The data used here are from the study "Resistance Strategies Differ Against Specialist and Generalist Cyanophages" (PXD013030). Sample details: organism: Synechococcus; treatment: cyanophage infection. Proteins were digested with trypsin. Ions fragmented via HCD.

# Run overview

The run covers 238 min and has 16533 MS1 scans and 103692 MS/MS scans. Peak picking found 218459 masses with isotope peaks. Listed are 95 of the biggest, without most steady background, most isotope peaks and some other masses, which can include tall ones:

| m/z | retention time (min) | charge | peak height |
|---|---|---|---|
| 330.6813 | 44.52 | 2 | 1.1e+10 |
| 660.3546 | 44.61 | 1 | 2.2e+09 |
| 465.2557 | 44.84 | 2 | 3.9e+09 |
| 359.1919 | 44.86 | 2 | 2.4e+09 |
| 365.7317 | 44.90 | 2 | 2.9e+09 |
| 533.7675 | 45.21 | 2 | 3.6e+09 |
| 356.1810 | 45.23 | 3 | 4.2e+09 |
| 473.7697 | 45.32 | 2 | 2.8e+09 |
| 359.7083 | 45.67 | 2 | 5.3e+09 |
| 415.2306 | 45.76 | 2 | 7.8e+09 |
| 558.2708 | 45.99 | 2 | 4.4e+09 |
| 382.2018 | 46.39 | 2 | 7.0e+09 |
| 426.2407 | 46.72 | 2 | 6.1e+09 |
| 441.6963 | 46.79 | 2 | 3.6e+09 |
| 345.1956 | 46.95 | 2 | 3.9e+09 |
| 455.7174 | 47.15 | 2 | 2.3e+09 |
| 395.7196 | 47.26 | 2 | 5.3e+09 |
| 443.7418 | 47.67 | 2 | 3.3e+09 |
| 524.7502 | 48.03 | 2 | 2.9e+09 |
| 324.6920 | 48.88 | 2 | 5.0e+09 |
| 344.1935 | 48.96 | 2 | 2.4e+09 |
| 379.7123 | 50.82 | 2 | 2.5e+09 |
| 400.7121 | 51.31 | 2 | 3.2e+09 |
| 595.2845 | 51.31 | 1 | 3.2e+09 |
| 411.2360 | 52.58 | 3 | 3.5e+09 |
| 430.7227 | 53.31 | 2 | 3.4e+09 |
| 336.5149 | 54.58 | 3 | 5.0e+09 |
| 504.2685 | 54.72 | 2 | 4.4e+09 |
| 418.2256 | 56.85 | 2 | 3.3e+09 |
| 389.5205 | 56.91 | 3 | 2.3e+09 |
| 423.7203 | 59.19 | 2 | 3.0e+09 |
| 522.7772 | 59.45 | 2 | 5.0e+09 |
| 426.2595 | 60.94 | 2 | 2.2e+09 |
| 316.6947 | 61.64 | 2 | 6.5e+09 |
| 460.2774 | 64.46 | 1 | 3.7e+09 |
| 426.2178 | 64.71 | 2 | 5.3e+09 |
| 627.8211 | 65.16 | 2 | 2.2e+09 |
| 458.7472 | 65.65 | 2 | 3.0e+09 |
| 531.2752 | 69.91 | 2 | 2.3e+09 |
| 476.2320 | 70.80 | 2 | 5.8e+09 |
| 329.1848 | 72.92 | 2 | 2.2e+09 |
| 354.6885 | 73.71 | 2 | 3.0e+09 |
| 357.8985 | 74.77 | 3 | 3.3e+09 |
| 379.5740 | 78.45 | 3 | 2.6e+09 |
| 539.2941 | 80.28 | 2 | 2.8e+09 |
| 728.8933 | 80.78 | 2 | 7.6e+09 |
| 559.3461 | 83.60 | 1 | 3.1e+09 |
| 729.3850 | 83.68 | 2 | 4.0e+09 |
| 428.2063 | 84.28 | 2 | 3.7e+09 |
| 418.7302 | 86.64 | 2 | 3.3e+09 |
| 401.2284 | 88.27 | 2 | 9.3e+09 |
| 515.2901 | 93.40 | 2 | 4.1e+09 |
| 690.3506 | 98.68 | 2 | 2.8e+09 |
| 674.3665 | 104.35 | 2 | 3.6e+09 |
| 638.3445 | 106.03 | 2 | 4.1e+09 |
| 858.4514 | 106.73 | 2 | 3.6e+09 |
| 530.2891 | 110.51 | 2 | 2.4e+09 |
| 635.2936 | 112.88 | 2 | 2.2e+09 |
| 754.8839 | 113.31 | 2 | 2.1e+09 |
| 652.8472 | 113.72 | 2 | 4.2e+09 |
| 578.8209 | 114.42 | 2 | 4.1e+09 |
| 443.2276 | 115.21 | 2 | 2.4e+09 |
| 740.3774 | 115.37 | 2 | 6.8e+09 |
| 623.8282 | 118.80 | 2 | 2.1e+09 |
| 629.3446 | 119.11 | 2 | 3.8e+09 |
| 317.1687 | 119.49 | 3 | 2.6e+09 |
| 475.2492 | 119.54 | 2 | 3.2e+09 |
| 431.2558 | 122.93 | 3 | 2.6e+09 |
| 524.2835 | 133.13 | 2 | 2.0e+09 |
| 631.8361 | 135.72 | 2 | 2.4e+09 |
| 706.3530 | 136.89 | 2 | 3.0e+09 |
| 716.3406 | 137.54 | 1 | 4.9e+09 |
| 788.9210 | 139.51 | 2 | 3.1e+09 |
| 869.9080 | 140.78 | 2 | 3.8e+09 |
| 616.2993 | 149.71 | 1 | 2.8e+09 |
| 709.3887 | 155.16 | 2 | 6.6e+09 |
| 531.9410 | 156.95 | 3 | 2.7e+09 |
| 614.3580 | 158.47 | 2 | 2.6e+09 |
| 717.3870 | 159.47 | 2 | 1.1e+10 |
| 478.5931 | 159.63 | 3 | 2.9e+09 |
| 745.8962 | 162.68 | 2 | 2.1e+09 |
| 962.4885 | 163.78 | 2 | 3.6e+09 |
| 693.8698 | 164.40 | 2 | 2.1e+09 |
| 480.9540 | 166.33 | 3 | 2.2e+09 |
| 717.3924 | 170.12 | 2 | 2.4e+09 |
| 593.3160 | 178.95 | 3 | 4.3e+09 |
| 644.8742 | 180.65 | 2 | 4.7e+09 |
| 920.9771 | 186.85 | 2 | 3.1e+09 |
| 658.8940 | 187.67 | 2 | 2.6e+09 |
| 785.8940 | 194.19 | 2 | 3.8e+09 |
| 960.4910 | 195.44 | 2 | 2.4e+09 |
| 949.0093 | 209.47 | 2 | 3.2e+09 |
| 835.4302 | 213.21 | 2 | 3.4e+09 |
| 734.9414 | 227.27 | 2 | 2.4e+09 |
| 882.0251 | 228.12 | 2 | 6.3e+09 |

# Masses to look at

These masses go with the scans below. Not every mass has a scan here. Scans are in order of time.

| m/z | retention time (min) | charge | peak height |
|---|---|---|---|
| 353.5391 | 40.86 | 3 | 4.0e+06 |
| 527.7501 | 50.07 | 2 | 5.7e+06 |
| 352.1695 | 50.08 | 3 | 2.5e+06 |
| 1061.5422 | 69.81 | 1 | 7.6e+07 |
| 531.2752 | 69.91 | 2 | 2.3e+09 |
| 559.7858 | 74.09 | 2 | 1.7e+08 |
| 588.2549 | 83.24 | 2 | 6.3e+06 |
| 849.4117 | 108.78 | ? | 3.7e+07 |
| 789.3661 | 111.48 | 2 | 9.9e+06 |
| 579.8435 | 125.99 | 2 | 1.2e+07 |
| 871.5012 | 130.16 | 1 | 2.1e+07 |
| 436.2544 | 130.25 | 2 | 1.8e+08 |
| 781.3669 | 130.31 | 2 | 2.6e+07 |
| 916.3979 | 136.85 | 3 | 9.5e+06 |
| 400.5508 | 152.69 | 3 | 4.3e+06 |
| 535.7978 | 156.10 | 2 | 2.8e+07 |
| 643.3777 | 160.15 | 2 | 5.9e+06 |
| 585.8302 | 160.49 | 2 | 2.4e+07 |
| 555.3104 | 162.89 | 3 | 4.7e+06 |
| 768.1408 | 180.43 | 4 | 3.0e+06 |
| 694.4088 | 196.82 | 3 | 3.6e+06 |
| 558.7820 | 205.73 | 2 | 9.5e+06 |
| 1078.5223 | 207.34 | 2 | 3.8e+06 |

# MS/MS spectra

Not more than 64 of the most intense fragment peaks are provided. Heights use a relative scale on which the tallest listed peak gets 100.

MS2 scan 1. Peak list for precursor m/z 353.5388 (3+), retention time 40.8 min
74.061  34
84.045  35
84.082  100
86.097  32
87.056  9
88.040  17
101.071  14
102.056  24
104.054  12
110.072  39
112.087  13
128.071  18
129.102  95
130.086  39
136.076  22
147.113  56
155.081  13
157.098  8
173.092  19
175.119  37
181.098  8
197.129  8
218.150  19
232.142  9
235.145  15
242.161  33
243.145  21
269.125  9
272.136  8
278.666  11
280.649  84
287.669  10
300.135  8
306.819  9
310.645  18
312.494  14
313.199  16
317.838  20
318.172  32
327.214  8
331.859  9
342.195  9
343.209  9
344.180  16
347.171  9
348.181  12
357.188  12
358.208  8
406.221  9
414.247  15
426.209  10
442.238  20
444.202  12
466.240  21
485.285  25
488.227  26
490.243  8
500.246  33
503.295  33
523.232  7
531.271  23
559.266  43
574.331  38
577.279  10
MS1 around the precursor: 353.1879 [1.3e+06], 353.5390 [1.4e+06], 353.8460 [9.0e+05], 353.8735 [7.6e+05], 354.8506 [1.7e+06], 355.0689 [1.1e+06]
Match: SAAVRASLQR
Probability correct: 35%
Annotation: 84.045 imm Q-NH3; 86.097 imm L/I; 101.071 imm Q; 112.087 imm R-NH3; 175.119 y1+; 243.145 b5++; 278.666 b6++; 287.669 y5++; 485.285 b5+; 503.295 y4+; 574.331 y5+

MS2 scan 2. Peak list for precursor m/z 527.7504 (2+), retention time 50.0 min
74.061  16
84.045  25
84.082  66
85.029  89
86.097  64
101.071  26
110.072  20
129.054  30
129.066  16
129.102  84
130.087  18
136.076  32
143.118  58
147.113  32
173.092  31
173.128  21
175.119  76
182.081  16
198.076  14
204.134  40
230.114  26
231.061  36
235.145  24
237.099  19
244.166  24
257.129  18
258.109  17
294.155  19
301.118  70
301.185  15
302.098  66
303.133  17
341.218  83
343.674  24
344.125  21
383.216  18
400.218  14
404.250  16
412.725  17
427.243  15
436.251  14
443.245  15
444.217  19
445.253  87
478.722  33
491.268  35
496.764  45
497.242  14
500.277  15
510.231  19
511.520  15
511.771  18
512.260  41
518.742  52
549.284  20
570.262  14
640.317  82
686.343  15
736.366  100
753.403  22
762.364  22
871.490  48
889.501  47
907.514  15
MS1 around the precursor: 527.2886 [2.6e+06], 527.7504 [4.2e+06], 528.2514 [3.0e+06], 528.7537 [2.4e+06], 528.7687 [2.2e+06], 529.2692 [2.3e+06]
Match: DDAIQEAHR
Probability correct: 99%
Annotation: 84.045 imm E-H2O; 86.097 imm L/I; 101.071 imm Q; 110.072 imm H; 175.119 y1+; 231.061 b2+; 302.098 b3+; 383.216 y3+; 412.725 y7++; 512.260 y4+; 518.742 p-H2O++; 640.317 y5+; 753.403 y6+

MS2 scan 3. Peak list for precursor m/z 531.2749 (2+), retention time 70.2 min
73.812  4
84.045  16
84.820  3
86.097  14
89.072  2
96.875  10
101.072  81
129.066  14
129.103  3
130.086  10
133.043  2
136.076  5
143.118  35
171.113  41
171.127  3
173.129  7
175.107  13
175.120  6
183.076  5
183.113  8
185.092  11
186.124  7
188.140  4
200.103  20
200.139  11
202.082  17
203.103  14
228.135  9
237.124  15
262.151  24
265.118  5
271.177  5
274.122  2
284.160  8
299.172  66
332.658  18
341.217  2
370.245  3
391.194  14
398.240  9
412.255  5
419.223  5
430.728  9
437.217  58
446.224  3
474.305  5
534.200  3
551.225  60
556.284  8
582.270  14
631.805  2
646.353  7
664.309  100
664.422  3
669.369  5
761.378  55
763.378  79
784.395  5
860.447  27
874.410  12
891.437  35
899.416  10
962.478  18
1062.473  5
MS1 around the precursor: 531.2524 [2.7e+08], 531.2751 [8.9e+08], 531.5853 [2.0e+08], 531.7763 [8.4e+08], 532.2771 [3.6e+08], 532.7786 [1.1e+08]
Match: VAQVLC[+57.0215]ESR
Probability correct: 99%
Annotation: 84.045 imm E-H2O; 86.097 imm L/I; 101.072 imm Q; 133.043 imm C(cam); 143.118 a2+; 171.113 b2+; 175.120 y1+; 200.103 int. AQ; 200.139 int. QV-CO; 228.135 int. QV; 262.151 y2+; 271.177 a3+; 274.122 int. LC[+57.0215]; 299.172 b3+; 332.658 y5++; 341.217 int. QVL; 370.245 a4+; 391.194 y3+; 398.240 b4+; 412.255 int. AQVL; 437.217 y7-H2O++; 446.224 y7++; 534.200 y4-NH3+; 551.225 y4+; 664.309 y5+; 763.378 y6+; 874.410 y7-NH3+; 891.437 y7+; 962.478 y8+

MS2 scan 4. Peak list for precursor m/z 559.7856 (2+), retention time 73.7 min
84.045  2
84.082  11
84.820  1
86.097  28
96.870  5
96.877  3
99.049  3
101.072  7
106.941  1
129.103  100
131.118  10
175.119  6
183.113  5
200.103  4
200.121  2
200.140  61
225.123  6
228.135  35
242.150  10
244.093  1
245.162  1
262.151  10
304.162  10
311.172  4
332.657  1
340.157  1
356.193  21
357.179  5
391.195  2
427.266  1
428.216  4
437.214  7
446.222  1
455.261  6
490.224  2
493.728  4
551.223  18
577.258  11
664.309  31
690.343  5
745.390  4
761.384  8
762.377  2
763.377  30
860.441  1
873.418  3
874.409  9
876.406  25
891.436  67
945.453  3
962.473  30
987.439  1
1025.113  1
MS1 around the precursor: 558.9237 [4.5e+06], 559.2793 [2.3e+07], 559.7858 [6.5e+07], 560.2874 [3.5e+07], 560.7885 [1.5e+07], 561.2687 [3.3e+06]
Compared with scan 3, this peptide measures about 57.02 Da heavier. Recurring here: that scan's y3+, y4+, y5+, y5++, y6+, y7+, y7++ and y8+. Moved by the same mass: that scan's b2+ to 228.135, b3+ to 356.193, b4+ to 455.261.
Match: [+57.0215]-VAQVLC[+57.0215]ESR
Probability correct: 70%
Annotation: 84.045 imm E-H2O; 86.097 imm L/I; 101.072 imm Q; 129.103 a1+; 175.119 y1+; 200.103 int. AQ; 200.140 a2+; 228.135 b2+; 262.151 y2+; 332.657 y5++; 356.193 b3+; 391.195 y3+; 427.266 a4+; 437.214 y7-H2O++; 446.222 y7++; 455.261 b4+; 551.223 y4+; 664.309 y5+; 763.377 y6+; 873.418 y7-H2O+; 874.409 y7-NH3+; 891.436 y7+; 945.453 y8-NH3+; 962.473 y8+

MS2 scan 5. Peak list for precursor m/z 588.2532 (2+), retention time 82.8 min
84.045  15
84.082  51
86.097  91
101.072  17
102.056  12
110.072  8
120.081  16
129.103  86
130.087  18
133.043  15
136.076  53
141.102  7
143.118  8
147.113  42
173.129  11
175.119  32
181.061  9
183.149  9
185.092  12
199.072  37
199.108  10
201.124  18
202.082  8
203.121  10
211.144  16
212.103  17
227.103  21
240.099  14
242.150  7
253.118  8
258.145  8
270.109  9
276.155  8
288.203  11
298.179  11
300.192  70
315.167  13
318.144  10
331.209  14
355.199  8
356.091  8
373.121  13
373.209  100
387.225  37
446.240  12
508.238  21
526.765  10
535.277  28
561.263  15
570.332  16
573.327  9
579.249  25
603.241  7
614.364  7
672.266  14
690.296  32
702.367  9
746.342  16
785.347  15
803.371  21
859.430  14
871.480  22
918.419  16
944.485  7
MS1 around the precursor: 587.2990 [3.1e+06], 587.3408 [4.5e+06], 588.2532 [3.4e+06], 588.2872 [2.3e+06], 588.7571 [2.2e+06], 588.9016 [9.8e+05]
Match: C[+57.0215]PDLEDDGVR
Probability correct: 99%
Annotation: 84.045 imm E-H2O; 86.097 imm L/I; 102.056 imm E; 133.043 a1+; 175.119 y1+; 331.209 y3+; 373.121 b3+; 446.240 y4+; 508.238 y9++; 561.263 y5+; 579.249 p-H2O++; 918.419 y8+

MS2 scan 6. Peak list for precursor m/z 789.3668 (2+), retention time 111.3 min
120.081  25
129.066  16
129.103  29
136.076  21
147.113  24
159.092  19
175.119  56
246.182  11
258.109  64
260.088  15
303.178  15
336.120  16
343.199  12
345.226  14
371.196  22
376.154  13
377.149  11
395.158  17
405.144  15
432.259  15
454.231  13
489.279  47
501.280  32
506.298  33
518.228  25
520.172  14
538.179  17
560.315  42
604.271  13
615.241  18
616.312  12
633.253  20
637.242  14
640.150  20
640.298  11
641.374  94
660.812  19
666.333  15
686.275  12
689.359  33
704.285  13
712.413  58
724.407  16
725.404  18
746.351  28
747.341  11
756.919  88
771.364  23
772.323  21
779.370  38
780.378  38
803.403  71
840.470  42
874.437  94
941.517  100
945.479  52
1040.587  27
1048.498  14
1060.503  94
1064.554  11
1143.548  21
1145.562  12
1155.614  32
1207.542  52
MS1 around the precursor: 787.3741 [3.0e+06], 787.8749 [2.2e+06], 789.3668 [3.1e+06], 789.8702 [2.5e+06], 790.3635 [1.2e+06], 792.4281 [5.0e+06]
Match: AGELM[+15.9949]DAANEAGSAVR
Probability correct: 99%
Annotation: 129.066 b2+; 175.119 y1+; 258.109 b3+; 343.199 a4+; 345.226 y3+; 371.196 b4+; 376.154 int. LM[+15.9949]D; 405.144 int. M[+15.9949]DAA; 432.259 y4+; 454.231 b5-CH4SO+; 489.279 y5+; 518.228 b5+; 560.315 y6+; 604.271 y12++; 615.241 b6-H2O+; 633.253 b6+; 640.298 b7-CH4SO+; 660.812 y13++; 686.275 b7-H2O+; 689.359 y7+; 704.285 b7+; 803.403 y8+; 874.437 y9+; 945.479 y10+; 1060.503 y11+; 1143.548 y12-CH4SO+; 1207.542 y12+

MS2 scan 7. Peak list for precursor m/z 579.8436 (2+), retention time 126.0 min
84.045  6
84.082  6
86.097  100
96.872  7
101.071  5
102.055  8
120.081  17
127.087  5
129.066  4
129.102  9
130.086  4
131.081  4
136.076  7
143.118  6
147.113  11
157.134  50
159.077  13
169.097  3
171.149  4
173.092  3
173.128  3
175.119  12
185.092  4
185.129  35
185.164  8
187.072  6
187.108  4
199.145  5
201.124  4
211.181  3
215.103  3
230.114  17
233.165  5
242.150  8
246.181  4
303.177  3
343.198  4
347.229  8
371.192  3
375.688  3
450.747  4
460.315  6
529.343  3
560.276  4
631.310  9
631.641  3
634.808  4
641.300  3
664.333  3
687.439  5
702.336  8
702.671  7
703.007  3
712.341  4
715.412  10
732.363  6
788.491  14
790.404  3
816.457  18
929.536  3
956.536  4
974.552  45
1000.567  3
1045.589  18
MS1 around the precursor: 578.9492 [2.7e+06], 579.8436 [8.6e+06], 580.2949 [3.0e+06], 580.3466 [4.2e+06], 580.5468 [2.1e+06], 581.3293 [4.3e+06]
Match: LAGETNLLTVK
Probability correct: 99%
Annotation: 84.045 imm E-H2O; 84.082 imm K-NH3; 86.097 imm L/I; 101.071 int. AG-CO; 102.055 imm E; 129.066 int. AG; 129.102 y1-H2O+; 130.086 y1-NH3+; 147.113 y1+; 157.134 a2+; 159.077 int. GE-CO; 173.128 int. TV-CO; 185.129 b2+; 187.072 int. GE; 201.124 int. TV; 242.150 b3+; 246.181 y2+; 343.198 a4+; 347.229 y3+; 371.192 b4+; 460.315 y4+; 687.439 y6+; 788.491 y7+; 956.536 y9-H2O+; 974.552 y9+; 1045.589 y10+

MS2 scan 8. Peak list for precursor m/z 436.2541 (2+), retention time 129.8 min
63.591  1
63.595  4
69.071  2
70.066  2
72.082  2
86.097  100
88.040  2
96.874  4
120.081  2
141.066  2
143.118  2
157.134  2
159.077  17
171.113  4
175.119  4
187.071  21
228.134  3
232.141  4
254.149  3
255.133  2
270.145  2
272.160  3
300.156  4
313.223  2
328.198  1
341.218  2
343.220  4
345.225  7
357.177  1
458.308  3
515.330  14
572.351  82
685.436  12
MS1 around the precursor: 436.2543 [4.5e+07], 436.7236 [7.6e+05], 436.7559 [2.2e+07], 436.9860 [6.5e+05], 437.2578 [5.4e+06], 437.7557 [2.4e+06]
Match: DAIGGLIGR
Probability correct: 99%
Annotation: 86.097 imm L/I; 88.040 a1+; 143.118 int. IG-CO; 159.077 a2+; 171.113 int. IG; 175.119 y1+; 187.071 b2+; 228.134 int. IGG; 232.141 y2+; 272.160 a3+; 300.156 b3+; 328.198 y3-NH3+; 341.218 int. IGGL; 343.220 y7++; 345.225 y3+; 357.177 b4+; 458.308 y4+; 515.330 y5+; 572.351 y6+; 685.436 y7+

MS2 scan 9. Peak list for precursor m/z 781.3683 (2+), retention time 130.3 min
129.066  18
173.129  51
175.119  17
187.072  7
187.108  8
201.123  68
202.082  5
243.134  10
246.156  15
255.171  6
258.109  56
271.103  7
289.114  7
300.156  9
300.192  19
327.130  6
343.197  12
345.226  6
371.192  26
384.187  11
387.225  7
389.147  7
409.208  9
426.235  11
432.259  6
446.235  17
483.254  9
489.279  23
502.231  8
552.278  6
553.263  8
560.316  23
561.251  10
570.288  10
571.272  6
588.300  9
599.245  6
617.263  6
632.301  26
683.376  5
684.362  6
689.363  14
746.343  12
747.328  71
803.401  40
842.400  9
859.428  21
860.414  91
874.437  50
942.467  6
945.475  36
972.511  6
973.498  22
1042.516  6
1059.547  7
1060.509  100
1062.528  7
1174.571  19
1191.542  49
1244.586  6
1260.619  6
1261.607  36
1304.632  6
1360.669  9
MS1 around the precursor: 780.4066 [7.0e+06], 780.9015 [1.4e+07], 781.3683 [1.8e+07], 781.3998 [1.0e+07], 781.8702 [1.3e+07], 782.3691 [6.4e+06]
Against scan 6, this peptide measures about 16.00 Da lighter. Shared peaks include that scan's y4+, y5+, y6+, y7+, y8+, y9+, y10+ and y11+. Moved by the same mass: that scan's b5+ to 502.231, b6+ to 617.263, y12+ to 1191.542.
Match: AGELMDAANEAGSAVR
Probability correct: 99%
Annotation: 129.066 b2+; 175.119 y1+; 187.072 int. GE; 243.134 int. EL; 258.109 b3+; 300.156 int. GEL; 343.197 a4+; 345.226 y3+; 371.192 b4+; 389.147 int. MDAA; 432.259 y4+; 489.279 y5+; 502.231 b5+; 560.316 y6+; 599.245 b6-H2O+; 617.263 b6+; 689.363 y7+; 803.401 y8+; 874.437 y9+; 945.475 y10+; 1060.509 y11+; 1191.542 y12+; 1304.632 y13+

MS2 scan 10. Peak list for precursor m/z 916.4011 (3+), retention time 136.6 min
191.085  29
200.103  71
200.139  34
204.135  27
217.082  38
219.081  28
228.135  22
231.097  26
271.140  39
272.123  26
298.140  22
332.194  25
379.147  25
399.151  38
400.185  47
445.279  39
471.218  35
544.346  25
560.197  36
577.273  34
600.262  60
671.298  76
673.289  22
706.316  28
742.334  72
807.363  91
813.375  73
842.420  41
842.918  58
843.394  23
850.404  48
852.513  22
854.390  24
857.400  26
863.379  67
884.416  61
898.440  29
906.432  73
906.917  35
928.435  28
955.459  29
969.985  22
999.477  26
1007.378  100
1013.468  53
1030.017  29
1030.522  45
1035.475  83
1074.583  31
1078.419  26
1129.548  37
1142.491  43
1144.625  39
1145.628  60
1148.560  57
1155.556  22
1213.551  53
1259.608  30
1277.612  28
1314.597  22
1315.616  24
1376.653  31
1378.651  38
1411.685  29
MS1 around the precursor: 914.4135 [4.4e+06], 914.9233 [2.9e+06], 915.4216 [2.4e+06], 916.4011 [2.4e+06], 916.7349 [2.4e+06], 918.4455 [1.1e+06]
Match: [+57.0215]-AAAEAEAAAAAEAAKAEDAPDGETESSEG
Probability correct: 40%
Annotation: 200.103 b2+; 271.140 b3+; 272.123 int. AAE; 379.147 y4+; 399.151 int. DAPD; 400.185 b4+; 471.218 b5+; 600.262 b6+; 671.298 b7+; 742.334 b8+; 813.375 b9+; 884.416 b10+; 955.459 b11+; 1007.378 y10+; 1078.419 y11+

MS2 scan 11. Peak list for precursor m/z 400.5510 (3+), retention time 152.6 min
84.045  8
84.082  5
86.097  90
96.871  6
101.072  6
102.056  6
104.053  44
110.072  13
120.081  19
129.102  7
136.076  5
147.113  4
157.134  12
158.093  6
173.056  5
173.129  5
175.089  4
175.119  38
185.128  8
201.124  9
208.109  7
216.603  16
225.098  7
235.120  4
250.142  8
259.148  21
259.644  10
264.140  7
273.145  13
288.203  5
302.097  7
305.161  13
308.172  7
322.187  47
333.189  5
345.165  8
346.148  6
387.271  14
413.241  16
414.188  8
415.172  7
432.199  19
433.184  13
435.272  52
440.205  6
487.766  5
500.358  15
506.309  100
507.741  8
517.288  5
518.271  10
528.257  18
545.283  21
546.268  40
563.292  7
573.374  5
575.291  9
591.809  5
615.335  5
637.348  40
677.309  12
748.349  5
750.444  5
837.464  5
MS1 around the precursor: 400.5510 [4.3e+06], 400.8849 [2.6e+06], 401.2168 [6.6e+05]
Match: QPHSLMALFR
Probability correct: 99%
Annotation: 84.045 imm Q-NH3; 86.097 imm L/I; 101.072 a1+; 104.053 imm M; 110.072 imm H; 120.081 imm F; 157.134 int. AL-CO; 158.093 y1-NH3+; 173.129 int. SL-CO; 175.119 y1+; 185.128 int. AL; 201.124 int. SL; 208.109 b2-H2O+; 216.603 b4-H2O++; 225.098 int. HS; 235.120 int. PH; 273.145 b5-H2O++; 305.161 y2-NH3+; 322.187 y2+; 345.165 b3-H2O+; 346.148 b3-NH3+; 432.199 b4-H2O+; 433.184 b4-NH3+; 435.272 y3+; 487.766 y8++; 506.309 y4+; 545.283 b5-H2O+; 546.268 b5-NH3+; 563.292 b5+; 637.348 y5+; 677.309 b6-NH3+; 748.349 b7-NH3+; 837.464 y7+

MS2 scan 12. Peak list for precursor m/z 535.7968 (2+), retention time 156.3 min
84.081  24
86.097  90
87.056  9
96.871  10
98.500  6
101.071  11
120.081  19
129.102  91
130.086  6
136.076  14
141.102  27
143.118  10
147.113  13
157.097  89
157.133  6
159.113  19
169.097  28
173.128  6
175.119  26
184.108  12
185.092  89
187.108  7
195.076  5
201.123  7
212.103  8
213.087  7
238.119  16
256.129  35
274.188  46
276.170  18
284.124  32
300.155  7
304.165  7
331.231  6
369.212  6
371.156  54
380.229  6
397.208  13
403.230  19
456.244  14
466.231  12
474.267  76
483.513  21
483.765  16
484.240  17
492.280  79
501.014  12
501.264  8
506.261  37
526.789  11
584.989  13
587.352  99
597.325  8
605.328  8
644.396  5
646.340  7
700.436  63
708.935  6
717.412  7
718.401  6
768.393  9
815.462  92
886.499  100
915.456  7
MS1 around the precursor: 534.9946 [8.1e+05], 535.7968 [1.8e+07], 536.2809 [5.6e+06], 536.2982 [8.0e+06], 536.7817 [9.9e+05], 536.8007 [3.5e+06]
Match: SPADLLAEVR
Probability correct: 99%
Annotation: 86.097 imm L/I; 141.102 int. PA-CO; 157.097 a2+; 169.097 int. PA; 175.119 y1+; 185.092 b2+; 238.119 b3-H2O+; 256.129 b3+; 274.188 y2+; 284.124 int. PAD; 300.155 int. ADL; 371.156 b4+; 397.208 int. PADL; 403.230 y3+; 456.244 a5+; 466.231 b5-H2O+; 474.267 y4+; 483.765 y9-NH3++; 484.240 b5+; 492.280 y9++; 526.789 p-H2O++; 587.352 y5+; 597.325 b6+; 700.436 y6+; 815.462 y7+; 886.499 y8+

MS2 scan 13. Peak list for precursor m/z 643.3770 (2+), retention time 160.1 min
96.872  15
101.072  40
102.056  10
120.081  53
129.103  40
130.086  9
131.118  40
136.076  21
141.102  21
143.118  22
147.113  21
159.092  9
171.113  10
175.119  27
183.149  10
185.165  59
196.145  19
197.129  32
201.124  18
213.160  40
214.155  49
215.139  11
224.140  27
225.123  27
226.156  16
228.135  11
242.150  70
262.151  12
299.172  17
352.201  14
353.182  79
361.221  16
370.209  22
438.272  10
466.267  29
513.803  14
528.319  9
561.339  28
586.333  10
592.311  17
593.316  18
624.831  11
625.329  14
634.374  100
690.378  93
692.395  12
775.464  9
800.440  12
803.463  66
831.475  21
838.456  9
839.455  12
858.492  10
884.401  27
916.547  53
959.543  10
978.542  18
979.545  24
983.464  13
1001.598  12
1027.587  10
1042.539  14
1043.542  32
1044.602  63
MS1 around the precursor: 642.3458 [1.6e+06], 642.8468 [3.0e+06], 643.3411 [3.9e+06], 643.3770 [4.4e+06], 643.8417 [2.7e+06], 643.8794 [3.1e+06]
Match: QLQLIETVVSR
Probability correct: 99%
Annotation: 101.072 a1+; 102.056 imm E; 175.119 y1+; 201.124 int. TV; 214.155 a2+; 224.140 b2-H2O+; 225.123 b2-NH3+; 242.150 b2+; 262.151 y2+; 352.201 b3-H2O+; 353.182 b3-NH3+; 361.221 y3+; 370.209 b3+; 466.267 b4-NH3+; 513.803 y9-H2O++; 561.339 y5+; 634.374 p-H2O++; 690.378 y6+; 803.463 y7+; 916.547 y8+; 1027.587 y9-NH3+; 1044.602 y9+

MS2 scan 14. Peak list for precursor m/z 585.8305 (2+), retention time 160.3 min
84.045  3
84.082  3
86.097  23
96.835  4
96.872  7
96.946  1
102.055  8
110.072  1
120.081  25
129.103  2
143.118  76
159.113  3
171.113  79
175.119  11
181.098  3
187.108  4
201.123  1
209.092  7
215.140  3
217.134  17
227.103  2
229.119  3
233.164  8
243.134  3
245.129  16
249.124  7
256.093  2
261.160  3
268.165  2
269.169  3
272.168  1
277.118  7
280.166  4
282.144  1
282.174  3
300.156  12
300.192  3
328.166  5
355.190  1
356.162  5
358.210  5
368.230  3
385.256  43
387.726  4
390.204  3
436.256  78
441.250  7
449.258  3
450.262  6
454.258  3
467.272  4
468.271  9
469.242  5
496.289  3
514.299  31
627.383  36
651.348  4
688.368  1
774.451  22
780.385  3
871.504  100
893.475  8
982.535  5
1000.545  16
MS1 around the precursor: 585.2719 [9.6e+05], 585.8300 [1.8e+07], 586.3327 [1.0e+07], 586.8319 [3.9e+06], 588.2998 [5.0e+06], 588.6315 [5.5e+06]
Match: AVEPFLEPLR
Probability correct: 99%
Annotation: 84.045 imm E-H2O; 86.097 imm L/I; 102.055 imm E; 120.081 imm F; 143.118 a2+; 171.113 b2+; 175.119 y1+; 201.123 int. VE-CO; 209.092 int. EP-H2O; 215.140 int. LE-CO; 217.134 int. PF-CO; 227.103 int. EP; 229.119 int. VE; 233.164 int. FL-CO; 243.134 int. LE; 245.129 int. PF; 261.160 int. FL; 282.144 b3-H2O+; 300.156 b3+; 358.210 int. PFL; 368.230 y3-NH3+; 385.256 y3+; 387.726 y6++; 390.204 int. FLE; 436.256 y7++; 496.289 y4-H2O+; 514.299 y4+; 627.383 y5+; 774.451 y6+; 871.504 y7+; 982.535 y8-H2O+; 1000.545 y8+

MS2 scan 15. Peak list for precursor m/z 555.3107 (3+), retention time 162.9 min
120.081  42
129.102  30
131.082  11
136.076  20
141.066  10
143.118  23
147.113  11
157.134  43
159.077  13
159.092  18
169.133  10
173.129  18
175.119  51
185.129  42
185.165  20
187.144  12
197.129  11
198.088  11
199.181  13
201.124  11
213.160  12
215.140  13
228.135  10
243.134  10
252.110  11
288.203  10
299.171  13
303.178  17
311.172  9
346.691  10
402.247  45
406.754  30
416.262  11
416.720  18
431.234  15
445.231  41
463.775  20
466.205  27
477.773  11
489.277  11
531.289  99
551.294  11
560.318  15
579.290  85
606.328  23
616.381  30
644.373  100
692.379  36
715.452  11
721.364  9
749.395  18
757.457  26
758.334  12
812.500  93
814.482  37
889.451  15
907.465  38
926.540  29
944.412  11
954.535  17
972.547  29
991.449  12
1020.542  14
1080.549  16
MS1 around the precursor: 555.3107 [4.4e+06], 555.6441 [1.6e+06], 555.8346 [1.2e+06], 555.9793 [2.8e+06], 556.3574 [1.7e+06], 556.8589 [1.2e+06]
Match: HNVDLIGTGLLEVQR
Probability correct: 99%
Annotation: 131.082 int. GT-CO; 141.066 int. GT-H2O; 159.077 int. GT; 175.119 y1+; 215.140 int. LE-CO; 228.135 int. VQ; 243.134 int. LE; 252.110 b2+; 303.178 y2+; 346.691 b6++; 402.247 y3+; 416.720 b8-H2O++; 445.231 b9-H2O++; 466.205 b4+; 477.773 y9-H2O++; 531.289 y4+; 551.294 a5+; 579.290 b5+; 644.373 y5+; 692.379 b6+; 749.395 b7+; 757.457 y6+; 814.482 y7+; 889.451 b9-H2O+; 907.465 b9+; 954.535 y9-H2O+; 972.547 y9+; 1020.542 b10+
Another precursor seems to contribute: ALNPVSLLQR/2 at m/z 555.84, with 185.129 b2+; 299.171 b3+; 416.262 y3+; 616.381 y5+; 715.452 y6+; 812.500 y7+; 926.540 y8+

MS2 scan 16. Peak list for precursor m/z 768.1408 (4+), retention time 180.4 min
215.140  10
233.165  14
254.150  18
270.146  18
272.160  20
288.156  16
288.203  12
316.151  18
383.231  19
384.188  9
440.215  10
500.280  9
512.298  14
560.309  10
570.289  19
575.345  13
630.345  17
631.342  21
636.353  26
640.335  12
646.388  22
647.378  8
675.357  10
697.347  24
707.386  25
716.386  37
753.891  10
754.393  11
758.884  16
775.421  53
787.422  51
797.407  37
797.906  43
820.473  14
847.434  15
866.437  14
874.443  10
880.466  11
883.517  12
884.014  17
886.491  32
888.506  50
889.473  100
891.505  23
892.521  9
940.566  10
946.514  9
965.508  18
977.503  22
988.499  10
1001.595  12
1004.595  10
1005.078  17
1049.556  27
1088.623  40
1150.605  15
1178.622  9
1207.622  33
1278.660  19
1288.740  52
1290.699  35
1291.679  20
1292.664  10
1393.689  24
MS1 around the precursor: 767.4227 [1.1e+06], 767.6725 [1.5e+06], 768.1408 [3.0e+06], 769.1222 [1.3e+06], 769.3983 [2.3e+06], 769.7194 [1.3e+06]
Match: no confident match

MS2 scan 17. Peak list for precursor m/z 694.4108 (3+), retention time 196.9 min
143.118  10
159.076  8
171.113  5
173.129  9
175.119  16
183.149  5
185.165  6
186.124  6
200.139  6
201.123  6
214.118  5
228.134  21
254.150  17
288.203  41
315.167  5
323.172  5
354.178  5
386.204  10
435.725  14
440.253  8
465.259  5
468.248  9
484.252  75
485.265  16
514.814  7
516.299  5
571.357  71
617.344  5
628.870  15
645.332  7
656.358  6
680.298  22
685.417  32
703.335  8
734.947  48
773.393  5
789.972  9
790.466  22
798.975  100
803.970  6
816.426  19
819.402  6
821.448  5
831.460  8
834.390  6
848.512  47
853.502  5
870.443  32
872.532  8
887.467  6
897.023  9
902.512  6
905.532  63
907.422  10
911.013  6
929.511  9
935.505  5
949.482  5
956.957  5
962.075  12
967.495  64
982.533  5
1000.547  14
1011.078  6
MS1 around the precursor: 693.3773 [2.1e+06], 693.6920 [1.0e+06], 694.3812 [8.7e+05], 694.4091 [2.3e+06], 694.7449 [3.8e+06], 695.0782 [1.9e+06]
Match: ASLNVQVLDIRPSLSTVLR
Probability correct: 99%
Annotation: 159.076 b2+; 173.129 int. SL-CO; 175.119 y1+; 186.124 int. NV-CO; 200.139 int. LN-CO; 201.123 int. SL; 214.118 int. NV; 228.134 int. LN; 254.150 b3-H2O+; 288.203 y2+; 315.167 int. SLN; 386.204 b4+; 468.248 b5-NH3+; 514.814 y9++; 571.357 y10++; 628.870 y11++; 685.417 y12++; 734.947 y13++; 789.972 y14-H2O++; 790.466 y14-NH3++; 798.975 y14++; 848.512 y15++; 897.023 y16-NH3++; 905.532 y16++; 962.075 y17++
Another precursor seems to contribute: FGIGGDGVILALPPQGQGDLR/3 at m/z 694.05, with 645.332 y6+; 773.393 y7+; 816.426 b9+; 870.443 y8+; 929.511 b10+; 967.495 y9+; 1000.547 b11+

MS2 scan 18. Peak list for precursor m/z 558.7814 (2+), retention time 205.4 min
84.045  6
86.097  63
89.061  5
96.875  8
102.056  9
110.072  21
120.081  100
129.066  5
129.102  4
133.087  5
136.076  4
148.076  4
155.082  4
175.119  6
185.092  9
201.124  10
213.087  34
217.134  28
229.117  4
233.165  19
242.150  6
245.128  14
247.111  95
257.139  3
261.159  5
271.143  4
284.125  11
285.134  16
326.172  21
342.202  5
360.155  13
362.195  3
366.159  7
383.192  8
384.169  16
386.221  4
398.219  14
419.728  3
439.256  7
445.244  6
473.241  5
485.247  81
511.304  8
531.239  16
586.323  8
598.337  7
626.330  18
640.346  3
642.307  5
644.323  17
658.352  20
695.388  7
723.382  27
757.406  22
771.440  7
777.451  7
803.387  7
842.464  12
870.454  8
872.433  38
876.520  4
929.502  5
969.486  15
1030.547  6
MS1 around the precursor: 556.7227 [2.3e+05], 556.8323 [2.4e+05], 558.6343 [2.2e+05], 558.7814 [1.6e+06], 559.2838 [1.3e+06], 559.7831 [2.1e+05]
Match: FPDLLFHPM
Probability correct: 99%
Annotation: 86.097 imm L/I; 110.072 imm H; 120.081 imm F; 185.092 int. PD-CO; 201.124 int. DL-CO; 213.087 int. PD; 217.134 a2+; 229.117 int. DL; 233.165 int. LF-CO; 245.128 b2+; 247.111 y2+; 257.139 int. FH-CO; 261.159 int. LF; 285.134 int. FH; 326.172 int. PDL; 342.202 int. DLL; 360.155 b3+; 366.159 y3-H2O+; 384.169 y3+; 398.219 int. LFH; 439.256 int. PDLL; 445.244 a4+; 473.241 b4+; 485.247 y8++; 511.304 int. LLFH; 531.239 y4+; 586.323 b5+; 644.323 y5+; 723.382 int. PDLLFH; 757.406 y6+; 870.454 b7+; 872.433 y7+; 969.486 y8+

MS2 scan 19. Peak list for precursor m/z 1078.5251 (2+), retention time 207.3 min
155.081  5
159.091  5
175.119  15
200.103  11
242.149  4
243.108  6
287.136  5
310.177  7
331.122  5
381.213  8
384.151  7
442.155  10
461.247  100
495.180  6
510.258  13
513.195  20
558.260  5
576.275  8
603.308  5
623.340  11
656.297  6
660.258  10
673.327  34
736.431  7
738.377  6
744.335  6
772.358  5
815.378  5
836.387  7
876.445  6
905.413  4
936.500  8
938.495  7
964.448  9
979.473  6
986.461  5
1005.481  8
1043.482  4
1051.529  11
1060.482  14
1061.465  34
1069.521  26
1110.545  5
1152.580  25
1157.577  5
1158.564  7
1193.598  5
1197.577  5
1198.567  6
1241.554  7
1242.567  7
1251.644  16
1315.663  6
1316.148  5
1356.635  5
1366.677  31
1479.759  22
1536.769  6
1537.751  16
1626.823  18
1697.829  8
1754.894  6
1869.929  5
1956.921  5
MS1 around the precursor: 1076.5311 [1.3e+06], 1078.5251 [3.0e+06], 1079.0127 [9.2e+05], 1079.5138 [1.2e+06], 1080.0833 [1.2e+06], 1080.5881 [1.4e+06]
Match: QASN[+0.9840]GAFLDVTDAEIIEAYK
Probability correct: 98%
Annotation: 200.103 b2+; 287.136 b3+; 310.177 y2+; 331.122 int. ASN[+0.9840]G; 381.213 y3+; 384.151 b4-H2O+; 442.155 b5-NH3+; 510.258 y4+; 513.195 b6-NH3+; 623.340 y5+; 660.258 b7-NH3+; 736.431 y6+; 772.358 b8-H2O+; 905.413 b9+; 936.500 y8+; 986.461 b10-H2O+; 1005.481 y19-H2O++; 1051.529 y9+; 1069.521 p-H2O++; 1152.580 y10+; 1251.644 y11+; 1366.677 y12+; 1479.759 y13+; 1626.823 y14+; 1754.894 y16+; 1869.929 y17+; 1956.921 y18+

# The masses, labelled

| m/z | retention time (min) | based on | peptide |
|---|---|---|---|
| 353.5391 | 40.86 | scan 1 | SAAVRASLQR (only a guess) |
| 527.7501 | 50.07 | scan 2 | DDAIQEAHR |
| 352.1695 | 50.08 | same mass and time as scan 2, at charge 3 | DDAIQEAHR |
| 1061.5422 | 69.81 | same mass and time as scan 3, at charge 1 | VAQVLC[+57.0215]ESR |
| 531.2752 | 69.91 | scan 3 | VAQVLC[+57.0215]ESR |
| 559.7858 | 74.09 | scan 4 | [+57.0215]-VAQVLC[+57.0215]ESR (uncertain) |
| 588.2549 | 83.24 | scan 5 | C[+57.0215]PDLEDDGVR |
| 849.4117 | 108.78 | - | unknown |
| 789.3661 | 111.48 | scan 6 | AGELM[+15.9949]DAANEAGSAVR |
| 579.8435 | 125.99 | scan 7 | LAGETNLLTVK |
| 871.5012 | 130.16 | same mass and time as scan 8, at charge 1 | DAIGGLIGR |
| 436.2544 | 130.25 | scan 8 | DAIGGLIGR |
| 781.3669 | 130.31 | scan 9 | AGELMDAANEAGSAVR |
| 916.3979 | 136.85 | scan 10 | [+57.0215]-AAAEAEAAAAAEAAKAEDAPDGETESSEG (only a guess) |
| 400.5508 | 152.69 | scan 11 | QPHSLMALFR |
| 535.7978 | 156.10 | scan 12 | SPADLLAEVR |
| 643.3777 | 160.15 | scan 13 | QLQLIETVVSR |
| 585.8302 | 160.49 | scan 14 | AVEPFLEPLR |
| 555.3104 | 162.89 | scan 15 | HNVDLIGTGLLEVQR |
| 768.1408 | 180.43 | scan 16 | unknown |
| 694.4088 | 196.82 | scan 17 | ASLNVQVLDIRPSLSTVLR |
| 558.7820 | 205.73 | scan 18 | FPDLLFHPM |
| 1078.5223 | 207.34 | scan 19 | QASN[+0.9840]GAFLDVTDAEIIEAYK |